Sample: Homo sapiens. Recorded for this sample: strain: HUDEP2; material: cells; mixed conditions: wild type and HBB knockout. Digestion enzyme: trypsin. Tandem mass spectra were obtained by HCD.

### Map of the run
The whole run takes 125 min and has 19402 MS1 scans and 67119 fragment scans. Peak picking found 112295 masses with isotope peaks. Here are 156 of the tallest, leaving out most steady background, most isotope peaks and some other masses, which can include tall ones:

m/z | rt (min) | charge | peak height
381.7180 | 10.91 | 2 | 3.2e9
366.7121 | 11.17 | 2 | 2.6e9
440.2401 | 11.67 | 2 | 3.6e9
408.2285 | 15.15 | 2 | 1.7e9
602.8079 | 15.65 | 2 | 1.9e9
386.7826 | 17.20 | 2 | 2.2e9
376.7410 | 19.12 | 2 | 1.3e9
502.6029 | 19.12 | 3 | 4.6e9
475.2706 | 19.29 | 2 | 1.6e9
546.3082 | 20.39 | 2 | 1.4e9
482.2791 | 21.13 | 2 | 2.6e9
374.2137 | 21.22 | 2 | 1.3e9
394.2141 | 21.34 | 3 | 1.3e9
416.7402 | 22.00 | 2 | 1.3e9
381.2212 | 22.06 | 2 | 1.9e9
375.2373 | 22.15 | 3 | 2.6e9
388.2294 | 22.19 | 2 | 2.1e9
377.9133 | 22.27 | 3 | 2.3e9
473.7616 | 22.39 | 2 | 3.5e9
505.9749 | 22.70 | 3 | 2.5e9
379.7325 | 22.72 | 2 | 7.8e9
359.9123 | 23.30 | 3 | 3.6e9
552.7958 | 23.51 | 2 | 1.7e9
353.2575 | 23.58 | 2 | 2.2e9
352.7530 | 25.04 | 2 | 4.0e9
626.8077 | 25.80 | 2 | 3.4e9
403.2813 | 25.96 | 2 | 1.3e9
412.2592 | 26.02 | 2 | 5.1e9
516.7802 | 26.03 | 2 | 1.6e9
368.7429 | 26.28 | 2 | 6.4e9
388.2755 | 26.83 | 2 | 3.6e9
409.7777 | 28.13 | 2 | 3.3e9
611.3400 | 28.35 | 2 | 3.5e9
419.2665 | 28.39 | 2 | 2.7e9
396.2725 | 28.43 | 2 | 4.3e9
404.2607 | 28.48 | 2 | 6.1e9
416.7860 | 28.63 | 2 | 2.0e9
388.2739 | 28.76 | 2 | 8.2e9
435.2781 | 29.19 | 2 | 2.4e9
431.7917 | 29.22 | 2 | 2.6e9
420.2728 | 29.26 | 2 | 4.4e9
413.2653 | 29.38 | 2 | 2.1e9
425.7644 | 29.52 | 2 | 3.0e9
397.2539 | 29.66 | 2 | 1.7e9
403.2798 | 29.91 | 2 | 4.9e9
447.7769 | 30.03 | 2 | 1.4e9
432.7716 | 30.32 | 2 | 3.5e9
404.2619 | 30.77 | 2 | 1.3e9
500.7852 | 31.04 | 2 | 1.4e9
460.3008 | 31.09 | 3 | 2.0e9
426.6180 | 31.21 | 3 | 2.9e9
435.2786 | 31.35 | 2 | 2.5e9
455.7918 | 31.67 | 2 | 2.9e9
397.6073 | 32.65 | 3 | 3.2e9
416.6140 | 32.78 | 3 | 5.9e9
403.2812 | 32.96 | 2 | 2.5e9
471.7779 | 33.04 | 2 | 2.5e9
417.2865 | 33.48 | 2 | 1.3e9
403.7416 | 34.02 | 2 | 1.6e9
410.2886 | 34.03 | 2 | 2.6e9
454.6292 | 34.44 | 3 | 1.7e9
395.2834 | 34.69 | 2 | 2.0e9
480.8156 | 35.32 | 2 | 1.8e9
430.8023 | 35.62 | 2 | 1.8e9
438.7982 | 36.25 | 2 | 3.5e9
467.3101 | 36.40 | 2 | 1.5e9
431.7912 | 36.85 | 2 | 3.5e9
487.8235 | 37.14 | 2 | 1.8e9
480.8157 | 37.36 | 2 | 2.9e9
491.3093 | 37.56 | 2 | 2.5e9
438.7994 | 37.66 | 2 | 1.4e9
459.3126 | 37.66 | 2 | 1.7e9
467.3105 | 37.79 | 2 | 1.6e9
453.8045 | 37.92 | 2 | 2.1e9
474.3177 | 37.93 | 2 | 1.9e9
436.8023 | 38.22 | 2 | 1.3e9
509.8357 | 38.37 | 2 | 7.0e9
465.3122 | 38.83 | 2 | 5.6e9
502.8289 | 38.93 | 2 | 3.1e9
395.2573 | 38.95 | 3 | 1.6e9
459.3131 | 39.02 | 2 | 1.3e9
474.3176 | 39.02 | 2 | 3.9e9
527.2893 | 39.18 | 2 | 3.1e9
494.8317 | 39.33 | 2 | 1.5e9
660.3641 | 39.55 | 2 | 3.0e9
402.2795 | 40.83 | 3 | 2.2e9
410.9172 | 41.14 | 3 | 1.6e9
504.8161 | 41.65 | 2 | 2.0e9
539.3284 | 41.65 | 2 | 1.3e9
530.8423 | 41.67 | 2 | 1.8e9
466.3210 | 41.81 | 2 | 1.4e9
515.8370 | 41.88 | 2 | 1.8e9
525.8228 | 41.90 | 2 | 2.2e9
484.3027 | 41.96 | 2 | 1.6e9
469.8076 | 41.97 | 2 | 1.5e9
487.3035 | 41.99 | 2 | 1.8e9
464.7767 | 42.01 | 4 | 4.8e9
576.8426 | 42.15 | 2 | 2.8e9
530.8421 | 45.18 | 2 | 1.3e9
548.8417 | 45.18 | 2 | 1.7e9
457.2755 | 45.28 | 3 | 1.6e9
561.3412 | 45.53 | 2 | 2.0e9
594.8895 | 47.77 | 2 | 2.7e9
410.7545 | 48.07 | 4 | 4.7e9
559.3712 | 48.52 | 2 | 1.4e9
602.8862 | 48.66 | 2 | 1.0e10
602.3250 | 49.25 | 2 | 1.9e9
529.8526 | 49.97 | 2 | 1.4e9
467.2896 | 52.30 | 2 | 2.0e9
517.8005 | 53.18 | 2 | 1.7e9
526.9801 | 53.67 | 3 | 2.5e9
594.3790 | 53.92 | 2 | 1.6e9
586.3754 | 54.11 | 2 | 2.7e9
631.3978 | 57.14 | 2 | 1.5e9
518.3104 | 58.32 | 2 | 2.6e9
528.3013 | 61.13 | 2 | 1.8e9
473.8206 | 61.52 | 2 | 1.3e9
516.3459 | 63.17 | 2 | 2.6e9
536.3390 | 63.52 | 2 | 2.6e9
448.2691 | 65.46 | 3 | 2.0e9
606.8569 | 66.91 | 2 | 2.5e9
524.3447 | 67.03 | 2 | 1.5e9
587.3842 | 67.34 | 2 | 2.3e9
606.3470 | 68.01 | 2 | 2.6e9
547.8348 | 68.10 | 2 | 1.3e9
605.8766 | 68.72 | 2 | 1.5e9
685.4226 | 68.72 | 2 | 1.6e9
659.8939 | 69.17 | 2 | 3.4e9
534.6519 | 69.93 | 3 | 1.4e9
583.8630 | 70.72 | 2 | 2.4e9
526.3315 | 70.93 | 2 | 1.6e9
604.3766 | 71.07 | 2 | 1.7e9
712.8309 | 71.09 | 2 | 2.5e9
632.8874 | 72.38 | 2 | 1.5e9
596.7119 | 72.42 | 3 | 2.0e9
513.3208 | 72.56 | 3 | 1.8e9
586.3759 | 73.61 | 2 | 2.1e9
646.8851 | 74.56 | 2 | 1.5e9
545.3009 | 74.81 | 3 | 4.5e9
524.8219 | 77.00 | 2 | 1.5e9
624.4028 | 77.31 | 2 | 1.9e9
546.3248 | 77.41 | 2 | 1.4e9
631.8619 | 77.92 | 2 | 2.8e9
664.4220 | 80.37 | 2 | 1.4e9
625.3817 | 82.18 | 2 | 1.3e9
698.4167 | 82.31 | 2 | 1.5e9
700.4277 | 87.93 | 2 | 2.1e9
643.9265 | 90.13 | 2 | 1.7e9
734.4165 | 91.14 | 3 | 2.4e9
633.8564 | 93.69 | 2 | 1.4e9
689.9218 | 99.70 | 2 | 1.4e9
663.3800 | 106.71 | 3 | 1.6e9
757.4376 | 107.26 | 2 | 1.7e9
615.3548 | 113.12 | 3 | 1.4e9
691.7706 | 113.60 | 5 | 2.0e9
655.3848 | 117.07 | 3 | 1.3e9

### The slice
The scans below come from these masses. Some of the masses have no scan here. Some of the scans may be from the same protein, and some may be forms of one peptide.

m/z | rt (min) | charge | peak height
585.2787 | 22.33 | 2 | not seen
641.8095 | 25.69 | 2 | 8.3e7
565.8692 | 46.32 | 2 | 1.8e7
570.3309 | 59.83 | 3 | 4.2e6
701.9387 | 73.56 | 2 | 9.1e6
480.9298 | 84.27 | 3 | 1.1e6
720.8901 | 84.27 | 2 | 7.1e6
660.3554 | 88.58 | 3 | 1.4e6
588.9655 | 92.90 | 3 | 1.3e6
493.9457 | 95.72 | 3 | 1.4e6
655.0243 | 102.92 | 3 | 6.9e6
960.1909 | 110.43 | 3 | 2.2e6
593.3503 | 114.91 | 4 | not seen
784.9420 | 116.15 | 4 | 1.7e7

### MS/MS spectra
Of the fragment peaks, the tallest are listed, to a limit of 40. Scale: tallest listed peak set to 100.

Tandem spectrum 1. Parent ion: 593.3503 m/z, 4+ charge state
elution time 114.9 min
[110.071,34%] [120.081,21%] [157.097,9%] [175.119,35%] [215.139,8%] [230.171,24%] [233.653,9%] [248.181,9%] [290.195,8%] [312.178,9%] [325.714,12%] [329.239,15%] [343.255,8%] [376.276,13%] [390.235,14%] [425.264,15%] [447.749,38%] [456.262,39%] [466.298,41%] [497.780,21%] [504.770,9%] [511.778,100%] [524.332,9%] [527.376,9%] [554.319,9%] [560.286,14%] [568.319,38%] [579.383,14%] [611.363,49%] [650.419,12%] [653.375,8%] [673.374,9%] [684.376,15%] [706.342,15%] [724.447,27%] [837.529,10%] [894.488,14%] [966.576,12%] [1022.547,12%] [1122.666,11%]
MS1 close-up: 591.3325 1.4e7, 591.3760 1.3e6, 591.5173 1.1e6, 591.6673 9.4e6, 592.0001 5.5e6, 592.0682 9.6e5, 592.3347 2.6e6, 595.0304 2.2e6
Candidate peptides: {"(tmt)-VHIAEDQLIGVELLSVLHR": "confident"}
Annotated peaks:
[110.071,34%] [imm H] [120.081,21%] [n/a] [157.097,9%] [internal-GV] [175.119,35%] [y1] [215.139,8%] [n/a] [230.171,24%] [intact tag] [233.653,9%] [b2^2] [248.181,9%] [n/a] [290.195,8%] [b3^2] [312.178,9%] [y2] [325.714,12%] [b4^2] [329.239,15%] [b1] [343.255,8%] [n/a] [376.276,13%] [n/a] [390.235,14%] [b5^2] [425.264,15%] [y3] [447.749,38%] [b6^2] [456.262,39%] [n/a] [466.298,41%] [b2] [497.780,21%] [n/a] [504.770,9%] [n/a] [511.778,100%] [b7^2] [524.332,9%] [y4] [527.376,9%] [n/a] [554.319,9%] [n/a] [560.286,14%] [n/a] [568.319,38%] [b8^2] [579.383,14%] [b3] [611.363,49%] [y5] [650.419,12%] [b4] [653.375,8%] [b10^2] [673.374,9%] [n/a] [684.376,15%] [n/a] [706.342,15%] [n/a] [724.447,27%] [y6] [837.529,10%] [y7] [894.488,14%] [b6] [966.576,12%] [y8] [1022.547,12%] [b7] [1122.666,11%] [y10]

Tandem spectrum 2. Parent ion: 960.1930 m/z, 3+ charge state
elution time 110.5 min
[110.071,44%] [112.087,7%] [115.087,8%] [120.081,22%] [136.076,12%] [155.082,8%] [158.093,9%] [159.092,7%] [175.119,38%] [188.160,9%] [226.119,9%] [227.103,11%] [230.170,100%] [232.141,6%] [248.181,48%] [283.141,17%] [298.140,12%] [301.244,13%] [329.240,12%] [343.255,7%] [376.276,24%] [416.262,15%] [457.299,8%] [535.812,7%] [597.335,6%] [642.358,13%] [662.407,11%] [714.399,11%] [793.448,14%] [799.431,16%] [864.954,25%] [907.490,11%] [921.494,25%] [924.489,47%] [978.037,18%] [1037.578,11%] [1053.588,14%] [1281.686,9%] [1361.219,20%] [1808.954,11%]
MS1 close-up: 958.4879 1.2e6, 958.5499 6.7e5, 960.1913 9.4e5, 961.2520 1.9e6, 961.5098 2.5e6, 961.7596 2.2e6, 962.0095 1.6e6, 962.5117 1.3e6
Candidate peptides: {"(tmt)-VQQELSRPGMLEMLLPGQPEAVAR": "probable"}
Annotated peaks:
[110.071,44%] [n/a] [112.087,7%] [imm R-NH3] [115.087,8%] [n/a] [120.081,22%] [n/a] [136.076,12%] [n/a] [155.082,8%] [internal-PG] [158.093,9%] [y1-NH3] [159.092,7%] [n/a] [175.119,38%] [y1] [188.160,9%] [n/a] [226.119,9%] [internal-QP] [227.103,11%] [internal-PE] [230.170,100%] [intact tag] [232.141,6%] [n/a] [248.181,48%] [n/a] [283.141,17%] [internal-PGQ] [298.140,12%] [internal-PEA] [301.244,13%] [a1] [329.240,12%] [b1] [343.255,7%] [n/a] [376.276,24%] [n/a] [416.262,15%] [y4] [457.299,8%] [b2] [535.812,7%] [b7^2] [597.335,6%] [n/a] [642.358,13%] [y6] [662.407,11%] [n/a] [714.399,11%] [b4] [793.448,14%] [n/a] [799.431,16%] [b12^2] [864.954,25%] [b13^2] [907.490,11%] [n/a] [921.494,25%] [b14^2] [924.489,47%] [y9] [978.037,18%] [b15^2] [1037.578,11%] [y10] [1053.588,14%] [b7-NH3] [1281.686,9%] [y12] [1361.219,20%] [n/a] [1808.954,11%] [y17]

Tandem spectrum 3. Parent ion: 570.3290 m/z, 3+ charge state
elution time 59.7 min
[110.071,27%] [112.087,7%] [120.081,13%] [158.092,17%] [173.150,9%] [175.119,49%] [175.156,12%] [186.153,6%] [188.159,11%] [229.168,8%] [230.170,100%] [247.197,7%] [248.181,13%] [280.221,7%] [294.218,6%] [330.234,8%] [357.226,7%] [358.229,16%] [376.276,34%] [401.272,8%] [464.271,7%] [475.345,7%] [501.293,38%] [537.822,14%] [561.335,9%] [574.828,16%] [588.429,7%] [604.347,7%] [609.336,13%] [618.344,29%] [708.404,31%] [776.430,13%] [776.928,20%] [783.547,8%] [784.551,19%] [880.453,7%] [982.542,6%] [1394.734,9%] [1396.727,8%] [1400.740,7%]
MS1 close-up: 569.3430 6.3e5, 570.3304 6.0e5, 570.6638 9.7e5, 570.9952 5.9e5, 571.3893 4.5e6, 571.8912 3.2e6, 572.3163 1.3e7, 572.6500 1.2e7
Candidate peptides: {"(tmt)-K(tmt)NQGDFSLSVR": "confident"}
Annotated peaks:
[110.071,27%] [n/a] [112.087,7%] [imm R-NH3] [120.081,13%] [imm F] [158.092,17%] [y1-NH3] [173.150,9%] [n/a] [175.119,49%] [y1] [175.156,12%] [n/a] [186.153,6%] [n/a] [188.159,11%] [n/a] [229.168,8%] [n/a] [230.170,100%] [intact tag] [247.197,7%] [n/a] [248.181,13%] [n/a] [280.221,7%] [n/a] [294.218,6%] [b1^2] [330.234,8%] [n/a] [357.226,7%] [n/a] [358.229,16%] [n/a] [376.276,34%] [n/a] [401.272,8%] [n/a] [464.271,7%] [n/a] [475.345,7%] [n/a] [501.293,38%] [b5^2] [537.822,14%] [n/a] [561.335,9%] [y5] [574.828,16%] [b6^2] [588.429,7%] [n/a] [604.347,7%] [n/a] [609.336,13%] [b7-H2O^2] [618.344,29%] [b7^2] [708.404,31%] [y6] [776.430,13%] [n/a] [776.928,20%] [n/a] [783.547,8%] [n/a] [784.551,19%] [n/a] [880.453,7%] [y8] [982.542,6%] [n/a] [1394.734,9%] [n/a] [1396.727,8%] [n/a] [1400.740,7%] [n/a]

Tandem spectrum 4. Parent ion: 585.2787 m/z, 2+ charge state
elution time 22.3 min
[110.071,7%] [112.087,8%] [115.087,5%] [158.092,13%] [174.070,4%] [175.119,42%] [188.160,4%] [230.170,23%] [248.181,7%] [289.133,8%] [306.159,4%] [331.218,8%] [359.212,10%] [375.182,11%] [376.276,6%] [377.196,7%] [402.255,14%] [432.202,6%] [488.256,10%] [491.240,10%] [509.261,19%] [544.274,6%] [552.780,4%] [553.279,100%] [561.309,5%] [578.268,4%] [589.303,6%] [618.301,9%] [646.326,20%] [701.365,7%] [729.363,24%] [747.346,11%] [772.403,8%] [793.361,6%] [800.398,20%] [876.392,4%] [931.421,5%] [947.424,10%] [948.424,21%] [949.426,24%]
Candidate peptides: {"(tmt)-EETGM(ox)AMR": "confident"}
Annotated peaks:
[110.071,7%] [n/a] [112.087,8%] [imm R-NH3] [115.087,5%] [n/a] [158.092,13%] [y1-NH3] [174.070,4%] [n/a] [175.119,42%] [y1] [188.160,4%] [n/a] [230.170,23%] [intact tag] [248.181,7%] [n/a] [289.133,8%] [y2-NH3] [306.159,4%] [y2] [331.218,8%] [a1] [359.212,10%] [b1] [375.182,11%] [n/a] [376.276,6%] [n/a] [377.196,7%] [y3] [402.255,14%] [n/a] [432.202,6%] [n/a] [488.256,10%] [b2] [491.240,10%] [n/a] [509.261,19%] [n/a] [544.274,6%] [n/a] [552.780,4%] [n/a] [553.279,100%] [precursor-CH4SO^2] [561.309,5%] [a3] [578.268,4%] [n/a] [589.303,6%] [b3] [618.301,9%] [y6-CH4SO] [646.326,20%] [b4] [701.365,7%] [n/a] [729.363,24%] [b5-CH4SO] [747.346,11%] [y7-CH4SO] [772.403,8%] [n/a] [793.361,6%] [b5] [800.398,20%] [b6-CH4SO] [876.392,4%] [n/a] [931.421,5%] [n/a] [947.424,10%] [n/a] [948.424,21%] [n/a] [949.426,24%] [n/a]

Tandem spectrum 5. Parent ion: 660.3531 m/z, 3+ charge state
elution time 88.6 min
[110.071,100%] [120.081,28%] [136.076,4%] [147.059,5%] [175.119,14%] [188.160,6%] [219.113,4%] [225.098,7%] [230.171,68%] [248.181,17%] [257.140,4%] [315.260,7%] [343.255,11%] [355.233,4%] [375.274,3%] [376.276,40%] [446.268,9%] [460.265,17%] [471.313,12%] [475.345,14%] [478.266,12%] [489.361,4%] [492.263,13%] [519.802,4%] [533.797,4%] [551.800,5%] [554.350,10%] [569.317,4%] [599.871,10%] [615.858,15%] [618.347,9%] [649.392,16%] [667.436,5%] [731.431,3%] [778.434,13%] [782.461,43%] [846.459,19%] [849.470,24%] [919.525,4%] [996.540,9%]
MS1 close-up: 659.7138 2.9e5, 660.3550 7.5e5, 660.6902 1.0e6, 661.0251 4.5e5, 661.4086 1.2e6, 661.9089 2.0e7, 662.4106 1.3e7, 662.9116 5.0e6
Candidate peptides: {"[+229.1629]-LQM[+15.9949]LDHFAEC[+71.0371]VK[+229.1629]": "probable"}
Annotated peaks:
[110.071,100%] [imm H] [120.081,28%] [imm F] [136.076,4%] [n/a] [147.059,5%] [n/a] [175.119,14%] [n/a] [188.160,6%] [n/a] [219.113,4%] [internal-FA] [225.098,7%] [n/a] [230.171,68%] [intact tag] [248.181,17%] [n/a] [257.140,4%] [n/a] [315.260,7%] [a1] [343.255,11%] [b1] [355.233,4%] [n/a] [375.274,3%] [n/a] [376.276,40%] [y1] [446.268,9%] [n/a] [460.265,17%] [n/a] [471.313,12%] [b2] [475.345,14%] [y2] [478.266,12%] [n/a] [489.361,4%] [n/a] [492.263,13%] [b6^2] [519.802,4%] [n/a] [533.797,4%] [n/a] [551.800,5%] [n/a] [554.350,10%] [b3-CH4SO] [569.317,4%] [n/a] [599.871,10%] [n/a] [615.858,15%] [n/a] [618.347,9%] [b3] [649.392,16%] [y3] [667.436,5%] [b4-CH4SO] [731.431,3%] [b4] [778.434,13%] [y4] [782.461,43%] [b5-CH4SO] [846.459,19%] [b5] [849.470,24%] [y5] [919.525,4%] [b6-CH4SO] [996.540,9%] [y6]

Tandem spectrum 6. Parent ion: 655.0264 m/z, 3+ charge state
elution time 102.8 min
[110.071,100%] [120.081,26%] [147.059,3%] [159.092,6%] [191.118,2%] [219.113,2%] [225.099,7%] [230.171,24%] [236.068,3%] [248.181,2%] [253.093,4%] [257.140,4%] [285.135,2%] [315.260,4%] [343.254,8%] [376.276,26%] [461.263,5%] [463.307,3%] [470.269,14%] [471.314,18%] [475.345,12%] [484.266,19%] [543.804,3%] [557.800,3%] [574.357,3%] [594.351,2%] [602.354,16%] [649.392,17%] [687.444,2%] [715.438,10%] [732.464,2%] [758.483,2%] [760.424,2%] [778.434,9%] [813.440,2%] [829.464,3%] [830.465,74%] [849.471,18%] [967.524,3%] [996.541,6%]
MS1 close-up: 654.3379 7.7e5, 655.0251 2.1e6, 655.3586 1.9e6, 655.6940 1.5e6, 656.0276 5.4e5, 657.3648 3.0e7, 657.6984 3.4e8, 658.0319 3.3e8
Against scan 5, the neutral mass is about 15.98 Da lighter. The peaks in common include scan 5's b1, b2, y1, y2, y3, y4, y5 and y6. Moved by the same mass, divided by the ion's charge: scan 5's b3 to 602.354, b4 to 715.438, b5 to 830.465, b6^2 to 484.266.
Candidate peptides: {"[+229.1629]-LQMLDHFAEC[+71.0371]VK[+229.1629]": "probable"}
Annotated peaks:
[110.071,100%] [imm H] [120.081,26%] [imm F] [147.059,3%] [n/a] [159.092,6%] [n/a] [191.118,2%] [internal-FA-CO] [219.113,2%] [internal-FA] [225.099,7%] [internal-DH-CO] [230.171,24%] [intact tag] [236.068,3%] [n/a] [248.181,2%] [n/a] [253.093,4%] [internal-DH] [257.140,4%] [internal-HF-CO] [285.135,2%] [internal-HF] [315.260,4%] [a1] [343.254,8%] [b1] [376.276,26%] [y1] [461.263,5%] [n/a] [463.307,3%] [n/a] [470.269,14%] [n/a] [471.314,18%] [b2] [475.345,12%] [y2] [484.266,19%] [b6^2] [543.804,3%] [n/a] [557.800,3%] [b7^2] [574.357,3%] [a3] [594.351,2%] [n/a] [602.354,16%] [b3] [649.392,17%] [y3] [687.444,2%] [a4] [715.438,10%] [b4] [732.464,2%] [n/a] [758.483,2%] [n/a] [760.424,2%] [y4-H2O] [778.434,9%] [y4] [813.440,2%] [b5-NH3] [829.464,3%] [n/a] [830.465,74%] [b5] [849.471,18%] [y5] [967.524,3%] [b6] [996.541,6%] [y6]

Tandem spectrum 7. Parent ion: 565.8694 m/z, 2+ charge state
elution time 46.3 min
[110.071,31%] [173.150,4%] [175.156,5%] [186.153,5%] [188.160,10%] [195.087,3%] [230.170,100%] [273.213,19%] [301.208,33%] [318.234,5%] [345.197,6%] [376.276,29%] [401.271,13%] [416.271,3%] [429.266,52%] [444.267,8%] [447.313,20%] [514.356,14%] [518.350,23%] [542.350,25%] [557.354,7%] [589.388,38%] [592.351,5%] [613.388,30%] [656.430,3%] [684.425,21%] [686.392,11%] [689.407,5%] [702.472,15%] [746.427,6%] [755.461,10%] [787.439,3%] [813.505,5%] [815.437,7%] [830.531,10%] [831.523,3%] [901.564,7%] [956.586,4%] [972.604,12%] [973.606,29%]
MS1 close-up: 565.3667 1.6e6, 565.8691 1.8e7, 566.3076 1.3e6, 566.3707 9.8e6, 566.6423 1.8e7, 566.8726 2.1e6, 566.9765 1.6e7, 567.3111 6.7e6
Candidate peptides: {"(tmt)-AQIAAAK(tmt)": "confident"}
Annotated peaks:
[110.071,31%] [n/a] [173.150,4%] [n/a] [175.156,5%] [n/a] [186.153,5%] [n/a] [188.160,10%] [n/a] [195.087,3%] [n/a] [230.170,100%] [intact tag] [273.213,19%] [a1] [301.208,33%] [b1] [318.234,5%] [n/a] [345.197,6%] [n/a] [376.276,29%] [y1] [401.271,13%] [a2] [416.271,3%] [n/a] [429.266,52%] [b2] [444.267,8%] [n/a] [447.313,20%] [y2] [514.356,14%] [a3] [518.350,23%] [y3] [542.350,25%] [b3] [557.354,7%] [precursor-NH3^2] [589.388,38%] [y4] [592.351,5%] [n/a] [613.388,30%] [b4] [656.430,3%] [a5] [684.425,21%] [b5] [686.392,11%] [n/a] [689.407,5%] [n/a] [702.472,15%] [y5] [746.427,6%] [n/a] [755.461,10%] [b6] [787.439,3%] [n/a] [813.505,5%] [y6-NH3] [815.437,7%] [n/a] [830.531,10%] [y6] [831.523,3%] [n/a] [901.564,7%] [n/a] [956.586,4%] [n/a] [972.604,12%] [n/a] [973.606,29%] [n/a]

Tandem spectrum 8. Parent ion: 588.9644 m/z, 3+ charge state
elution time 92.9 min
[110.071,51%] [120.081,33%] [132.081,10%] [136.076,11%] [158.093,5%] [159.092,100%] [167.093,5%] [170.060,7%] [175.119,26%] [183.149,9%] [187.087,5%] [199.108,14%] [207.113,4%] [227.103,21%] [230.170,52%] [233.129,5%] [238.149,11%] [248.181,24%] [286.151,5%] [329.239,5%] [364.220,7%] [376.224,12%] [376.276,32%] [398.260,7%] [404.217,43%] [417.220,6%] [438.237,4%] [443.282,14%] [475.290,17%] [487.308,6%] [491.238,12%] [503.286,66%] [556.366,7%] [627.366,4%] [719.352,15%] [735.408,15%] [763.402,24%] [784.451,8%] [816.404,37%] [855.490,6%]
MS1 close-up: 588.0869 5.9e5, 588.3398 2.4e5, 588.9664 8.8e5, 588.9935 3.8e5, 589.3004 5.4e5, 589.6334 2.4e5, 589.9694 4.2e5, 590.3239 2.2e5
Candidate peptides: {"[+229.1629]-C[+71.0371]VPYWPEVGMQR": "probable"}
Annotated peaks:
[110.071,51%] [n/a] [120.081,33%] [n/a] [132.081,10%] [n/a] [136.076,11%] [imm Y] [158.093,5%] [y1-NH3] [159.092,100%] [imm W] [167.093,5%] [n/a] [170.060,7%] [n/a] [175.119,26%] [y1] [183.149,9%] [n/a] [187.087,5%] [n/a] [199.108,14%] [internal-PE-CO] [207.113,4%] [n/a] [227.103,21%] [internal-PE] [230.170,52%] [intact tag] [233.129,5%] [n/a] [238.149,11%] [n/a] [248.181,24%] [n/a] [286.151,5%] [y2-NH3] [329.239,5%] [n/a] [364.220,7%] [n/a] [376.224,12%] [a1] [376.276,32%] [n/a] [398.260,7%] [n/a] [404.217,43%] [b1] [417.220,6%] [n/a] [438.237,4%] [n/a] [443.282,14%] [n/a] [475.290,17%] [a2] [487.308,6%] [n/a] [491.238,12%] [y4] [503.286,66%] [b2] [556.366,7%] [n/a] [627.366,4%] [n/a] [719.352,15%] [y6] [735.408,15%] [a4] [763.402,24%] [b4] [784.451,8%] [n/a] [816.404,37%] [y7] [855.490,6%] [n/a]

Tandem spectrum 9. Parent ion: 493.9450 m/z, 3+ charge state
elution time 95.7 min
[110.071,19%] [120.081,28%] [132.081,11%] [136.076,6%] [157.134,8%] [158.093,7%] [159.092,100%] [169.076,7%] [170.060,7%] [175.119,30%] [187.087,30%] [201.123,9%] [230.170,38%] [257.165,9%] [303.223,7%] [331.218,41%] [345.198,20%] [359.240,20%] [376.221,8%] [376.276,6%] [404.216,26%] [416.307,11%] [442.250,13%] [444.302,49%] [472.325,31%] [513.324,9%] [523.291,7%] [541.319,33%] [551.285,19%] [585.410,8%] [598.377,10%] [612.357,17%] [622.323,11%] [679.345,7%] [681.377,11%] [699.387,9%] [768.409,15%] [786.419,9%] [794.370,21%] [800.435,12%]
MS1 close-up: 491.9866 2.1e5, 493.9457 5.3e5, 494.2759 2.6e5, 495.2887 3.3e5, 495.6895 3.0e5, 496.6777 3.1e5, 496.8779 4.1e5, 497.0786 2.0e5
Candidate peptides: {"[+229.1629]-C[+71.0371]FAGDTLLAIR": "probable"}
Annotated peaks:
[110.071,19%] [n/a] [120.081,28%] [imm F] [132.081,11%] [n/a] [136.076,6%] [n/a] [157.134,8%] [n/a] [158.093,7%] [y1-NH3] [159.092,100%] [n/a] [169.076,7%] [n/a] [170.060,7%] [n/a] [175.119,30%] [y1] [187.087,30%] [n/a] [201.123,9%] [n/a] [230.170,38%] [intact tag] [257.165,9%] [n/a] [303.223,7%] [n/a] [331.218,41%] [n/a] [345.198,20%] [n/a] [359.240,20%] [y3] [376.221,8%] [a1] [376.276,6%] [n/a] [404.216,26%] [b1] [416.307,11%] [n/a] [442.250,13%] [n/a] [444.302,49%] [n/a] [472.325,31%] [y4] [513.324,9%] [n/a] [523.291,7%] [a2] [541.319,33%] [n/a] [551.285,19%] [b2] [585.410,8%] [y5] [598.377,10%] [n/a] [612.357,17%] [n/a] [622.323,11%] [b3] [679.345,7%] [b4] [681.377,11%] [n/a] [699.387,9%] [n/a] [768.409,15%] [n/a] [786.419,9%] [n/a] [794.370,21%] [b5] [800.435,12%] [n/a]

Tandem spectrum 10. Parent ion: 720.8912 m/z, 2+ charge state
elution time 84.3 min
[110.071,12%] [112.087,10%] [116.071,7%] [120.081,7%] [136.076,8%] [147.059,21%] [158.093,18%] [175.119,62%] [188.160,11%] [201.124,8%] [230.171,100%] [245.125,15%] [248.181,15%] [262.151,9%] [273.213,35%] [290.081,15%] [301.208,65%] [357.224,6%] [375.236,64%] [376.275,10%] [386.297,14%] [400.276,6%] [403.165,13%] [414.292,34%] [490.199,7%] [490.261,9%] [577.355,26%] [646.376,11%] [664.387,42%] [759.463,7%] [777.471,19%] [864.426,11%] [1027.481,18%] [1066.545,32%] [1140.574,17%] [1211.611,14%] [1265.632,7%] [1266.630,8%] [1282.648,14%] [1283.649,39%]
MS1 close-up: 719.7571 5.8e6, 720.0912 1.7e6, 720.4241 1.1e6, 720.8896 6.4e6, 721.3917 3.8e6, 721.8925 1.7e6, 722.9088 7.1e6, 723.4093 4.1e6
Candidate peptides: {"[+229.1629]-AIYSLC[+71.0371]DLSR": "probable"}
Annotated peaks:
[110.071,12%] [n/a] [112.087,10%] [imm R-NH3] [116.071,7%] [n/a] [120.081,7%] [n/a] [136.076,8%] [imm Y] [147.059,21%] [n/a] [158.093,18%] [y1-NH3] [175.119,62%] [y1] [188.160,11%] [n/a] [201.124,8%] [internal-SL] [230.171,100%] [intact tag] [245.125,15%] [y2-NH3] [248.181,15%] [n/a] [262.151,9%] [y2] [273.213,35%] [a1] [290.081,15%] [internal-C[+71.0371]D] [301.208,65%] [b1] [357.224,6%] [y3-H2O] [375.236,64%] [y3] [376.275,10%] [n/a] [386.297,14%] [a2] [400.276,6%] [n/a] [403.165,13%] [internal-LC[+71.0371]D] [414.292,34%] [b2] [490.199,7%] [internal-SLC[+71.0371]D] [490.261,9%] [y4] [577.355,26%] [b3] [646.376,11%] [b4-H2O] [664.387,42%] [b4] [759.463,7%] [b5-H2O] [777.471,19%] [b5] [864.426,11%] [y7] [1027.481,18%] [y8] [1066.545,32%] [b7] [1140.574,17%] [y9] [1211.611,14%] [n/a] [1265.632,7%] [n/a] [1266.630,8%] [n/a] [1282.648,14%] [n/a] [1283.649,39%] [n/a]

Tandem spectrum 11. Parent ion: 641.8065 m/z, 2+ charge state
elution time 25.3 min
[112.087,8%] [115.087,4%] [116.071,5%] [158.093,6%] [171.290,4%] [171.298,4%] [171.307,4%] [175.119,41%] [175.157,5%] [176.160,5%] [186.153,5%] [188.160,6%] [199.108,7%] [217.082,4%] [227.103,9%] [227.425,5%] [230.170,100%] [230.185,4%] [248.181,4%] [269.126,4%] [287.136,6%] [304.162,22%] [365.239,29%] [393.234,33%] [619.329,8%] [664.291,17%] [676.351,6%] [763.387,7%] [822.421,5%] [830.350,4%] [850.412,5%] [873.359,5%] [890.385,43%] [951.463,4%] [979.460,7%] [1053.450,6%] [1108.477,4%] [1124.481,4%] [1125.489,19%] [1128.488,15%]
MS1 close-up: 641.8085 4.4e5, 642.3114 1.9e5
Candidate peptides: {"(tmt)-YPEGSSEER": "probable"}
Annotated peaks:
[112.087,8%] [imm R-NH3] [115.087,4%] [n/a] [116.071,5%] [n/a] [158.093,6%] [y1-NH3] [171.290,4%] [n/a] [171.298,4%] [n/a] [171.307,4%] [n/a] [175.119,41%] [y1] [175.157,5%] [n/a] [176.160,5%] [n/a] [186.153,5%] [n/a] [188.160,6%] [n/a] [199.108,7%] [internal-PE-CO] [217.082,4%] [internal-SE] [227.103,9%] [internal-PE] [227.425,5%] [n/a] [230.170,100%] [intact tag] [230.185,4%] [n/a] [248.181,4%] [n/a] [269.126,4%] [n/a] [287.136,6%] [y2-NH3] [304.162,22%] [y2] [365.239,29%] [a1] [393.234,33%] [b1] [619.329,8%] [b3] [664.291,17%] [y6] [676.351,6%] [b4] [763.387,7%] [b5] [822.421,5%] [a6] [830.350,4%] [n/a] [850.412,5%] [b6] [873.359,5%] [y8-NH3] [890.385,43%] [y8] [951.463,4%] [a7] [979.460,7%] [b7] [1053.450,6%] [n/a] [1108.477,4%] [n/a] [1124.481,4%] [n/a] [1125.489,19%] [n/a] [1128.488,15%] [n/a]

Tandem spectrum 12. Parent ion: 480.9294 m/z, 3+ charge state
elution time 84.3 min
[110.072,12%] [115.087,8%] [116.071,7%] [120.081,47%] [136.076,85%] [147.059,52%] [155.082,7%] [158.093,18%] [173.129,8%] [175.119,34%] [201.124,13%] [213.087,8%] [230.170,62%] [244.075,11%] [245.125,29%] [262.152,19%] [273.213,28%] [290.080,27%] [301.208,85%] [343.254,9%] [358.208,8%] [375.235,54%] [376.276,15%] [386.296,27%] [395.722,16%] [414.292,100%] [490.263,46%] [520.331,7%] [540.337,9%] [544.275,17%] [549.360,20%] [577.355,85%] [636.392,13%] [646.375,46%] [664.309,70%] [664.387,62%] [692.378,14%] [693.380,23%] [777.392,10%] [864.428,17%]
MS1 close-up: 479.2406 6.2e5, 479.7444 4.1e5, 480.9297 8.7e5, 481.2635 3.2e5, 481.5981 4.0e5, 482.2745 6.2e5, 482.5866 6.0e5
The same neutral mass as scan 10, in a different charge state and at about the same time. The peaks in common include scan 10's b2, b3, b4, y1, y2, y3, y4 and y7.
Candidate peptides: {"[+229.1629]-AIYSLC[+71.0371]DLSR": "probable"}
Annotated peaks:
[110.072,12%] [n/a] [115.087,8%] [n/a] [116.071,7%] [n/a] [120.081,47%] [n/a] [136.076,85%] [imm Y] [147.059,52%] [n/a] [155.082,7%] [n/a] [158.093,18%] [y1-NH3] [173.129,8%] [internal-SL-CO] [175.119,34%] [y1] [201.124,13%] [internal-SL] [213.087,8%] [n/a] [230.170,62%] [intact tag] [244.075,11%] [n/a] [245.125,29%] [y2-NH3] [262.152,19%] [y2] [273.213,28%] [a1] [290.080,27%] [internal-C[+71.0371]D] [301.208,85%] [b1] [343.254,9%] [n/a] [358.208,8%] [y3-NH3] [375.235,54%] [y3] [376.276,15%] [n/a] [386.296,27%] [a2] [395.722,16%] [n/a] [414.292,100%] [b2] [490.263,46%] [y4] [520.331,7%] [n/a] [540.337,9%] [n/a] [544.275,17%] [n/a] [549.360,20%] [a3] [577.355,85%] [b3] [636.392,13%] [a4] [646.375,46%] [b4-H2O] [664.309,70%] [y5] [664.387,62%] [b4] [692.378,14%] [n/a] [693.380,23%] [n/a] [777.392,10%] [y6] [864.428,17%] [y7]

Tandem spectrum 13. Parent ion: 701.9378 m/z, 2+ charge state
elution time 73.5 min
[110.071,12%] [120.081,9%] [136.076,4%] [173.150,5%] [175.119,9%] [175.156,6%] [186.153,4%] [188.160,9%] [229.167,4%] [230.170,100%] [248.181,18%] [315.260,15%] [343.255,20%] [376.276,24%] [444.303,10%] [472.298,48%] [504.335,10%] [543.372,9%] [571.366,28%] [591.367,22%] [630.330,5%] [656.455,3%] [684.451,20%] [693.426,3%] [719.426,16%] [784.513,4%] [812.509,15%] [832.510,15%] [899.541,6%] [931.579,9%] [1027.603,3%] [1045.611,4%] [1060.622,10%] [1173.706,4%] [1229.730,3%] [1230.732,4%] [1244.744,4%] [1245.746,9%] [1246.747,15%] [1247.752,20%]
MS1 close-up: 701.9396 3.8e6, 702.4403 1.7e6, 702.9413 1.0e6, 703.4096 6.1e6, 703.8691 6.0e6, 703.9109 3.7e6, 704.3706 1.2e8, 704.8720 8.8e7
Candidate peptides: {"(tmt)-LEVLQSQK(tmt)": "confident"}
Annotated peaks:
[110.071,12%] [n/a] [120.081,9%] [n/a] [136.076,4%] [n/a] [173.150,5%] [n/a] [175.119,9%] [n/a] [175.156,6%] [n/a] [186.153,4%] [n/a] [188.160,9%] [n/a] [229.167,4%] [n/a] [230.170,100%] [intact tag] [248.181,18%] [n/a] [315.260,15%] [a1] [343.255,20%] [b1] [376.276,24%] [y1] [444.303,10%] [a2] [472.298,48%] [b2] [504.335,10%] [y2] [543.372,9%] [a3] [571.366,28%] [b3] [591.367,22%] [y3] [630.330,5%] [n/a] [656.455,3%] [a4] [684.451,20%] [b4] [693.426,3%] [precursor-NH3^2] [719.426,16%] [y4] [784.513,4%] [a5] [812.509,15%] [b5] [832.510,15%] [y5] [899.541,6%] [b6] [931.579,9%] [y6] [1027.603,3%] [b7] [1045.611,4%] [n/a] [1060.622,10%] [y7] [1173.706,4%] [n/a] [1229.730,3%] [n/a] [1230.732,4%] [n/a] [1244.744,4%] [n/a] [1245.746,9%] [n/a] [1246.747,15%] [n/a] [1247.752,20%] [n/a]

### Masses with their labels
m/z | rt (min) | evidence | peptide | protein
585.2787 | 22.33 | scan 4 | (tmt)-EETGM(ox)AMR | TGM2
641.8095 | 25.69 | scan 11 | (tmt)-YPEGSSEER | TGM2 (or a close relative)
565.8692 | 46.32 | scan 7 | (tmt)-AQIAAAK(tmt) | HEATR5B
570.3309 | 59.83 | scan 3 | (tmt)-K(tmt)NQGDFSLSVR | PTPN6
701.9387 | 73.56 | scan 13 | (tmt)-LEVLQSQK(tmt) | PTPN6
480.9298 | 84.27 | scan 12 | [+229.1629]-AIYSLC[+71.0371]DLSR | GTF3C3
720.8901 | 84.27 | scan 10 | [+229.1629]-AIYSLC[+71.0371]DLSR | GTF3C3
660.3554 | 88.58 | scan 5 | [+229.1629]-LQM[+15.9949]LDHFAEC[+71.0371]VK[+229.1629] | HEATR5B
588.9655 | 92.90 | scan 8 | [+229.1629]-C[+71.0371]VPYWPEVGMQR | PTPN6
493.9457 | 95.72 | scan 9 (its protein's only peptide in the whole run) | [+229.1629]-C[+71.0371]FAGDTLLAIR | E2F4 (rests on one peptide)
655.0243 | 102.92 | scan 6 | [+229.1629]-LQMLDHFAEC[+71.0371]VK[+229.1629] | HEATR5B
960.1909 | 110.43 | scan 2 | (tmt)-VQQELSRPGMLEMLLPGQPEAVAR | GSS
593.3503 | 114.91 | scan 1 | (tmt)-VHIAEDQLIGVELLSVLHR | HEATR5B
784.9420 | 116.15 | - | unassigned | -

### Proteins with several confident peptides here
- Scans 1, 5, 6 and 7: 3 peptides of HEAT repeat-containing protein 5B (HEATR5B, Q9P2D3). These scans cover residues 373-379, 801-812 and 1629-1647 of its 2071 residues.
- Scans 3, 8 and 13: 3 peptides of Tyrosine-protein phosphatase non-receptor type 6 (PTPN6, P29350). These scans cover residues 34-44, 361-372 and 523-530 of its 595 residues.
- Scans 4 and 11: 2 peptides of Protein-glutamine gamma-glutamyltransferase 2 (TGM2, P21980). These scans cover residues 445-453 and 469-476 of its 687 residues. 1 of the peptides could also come from a close relative.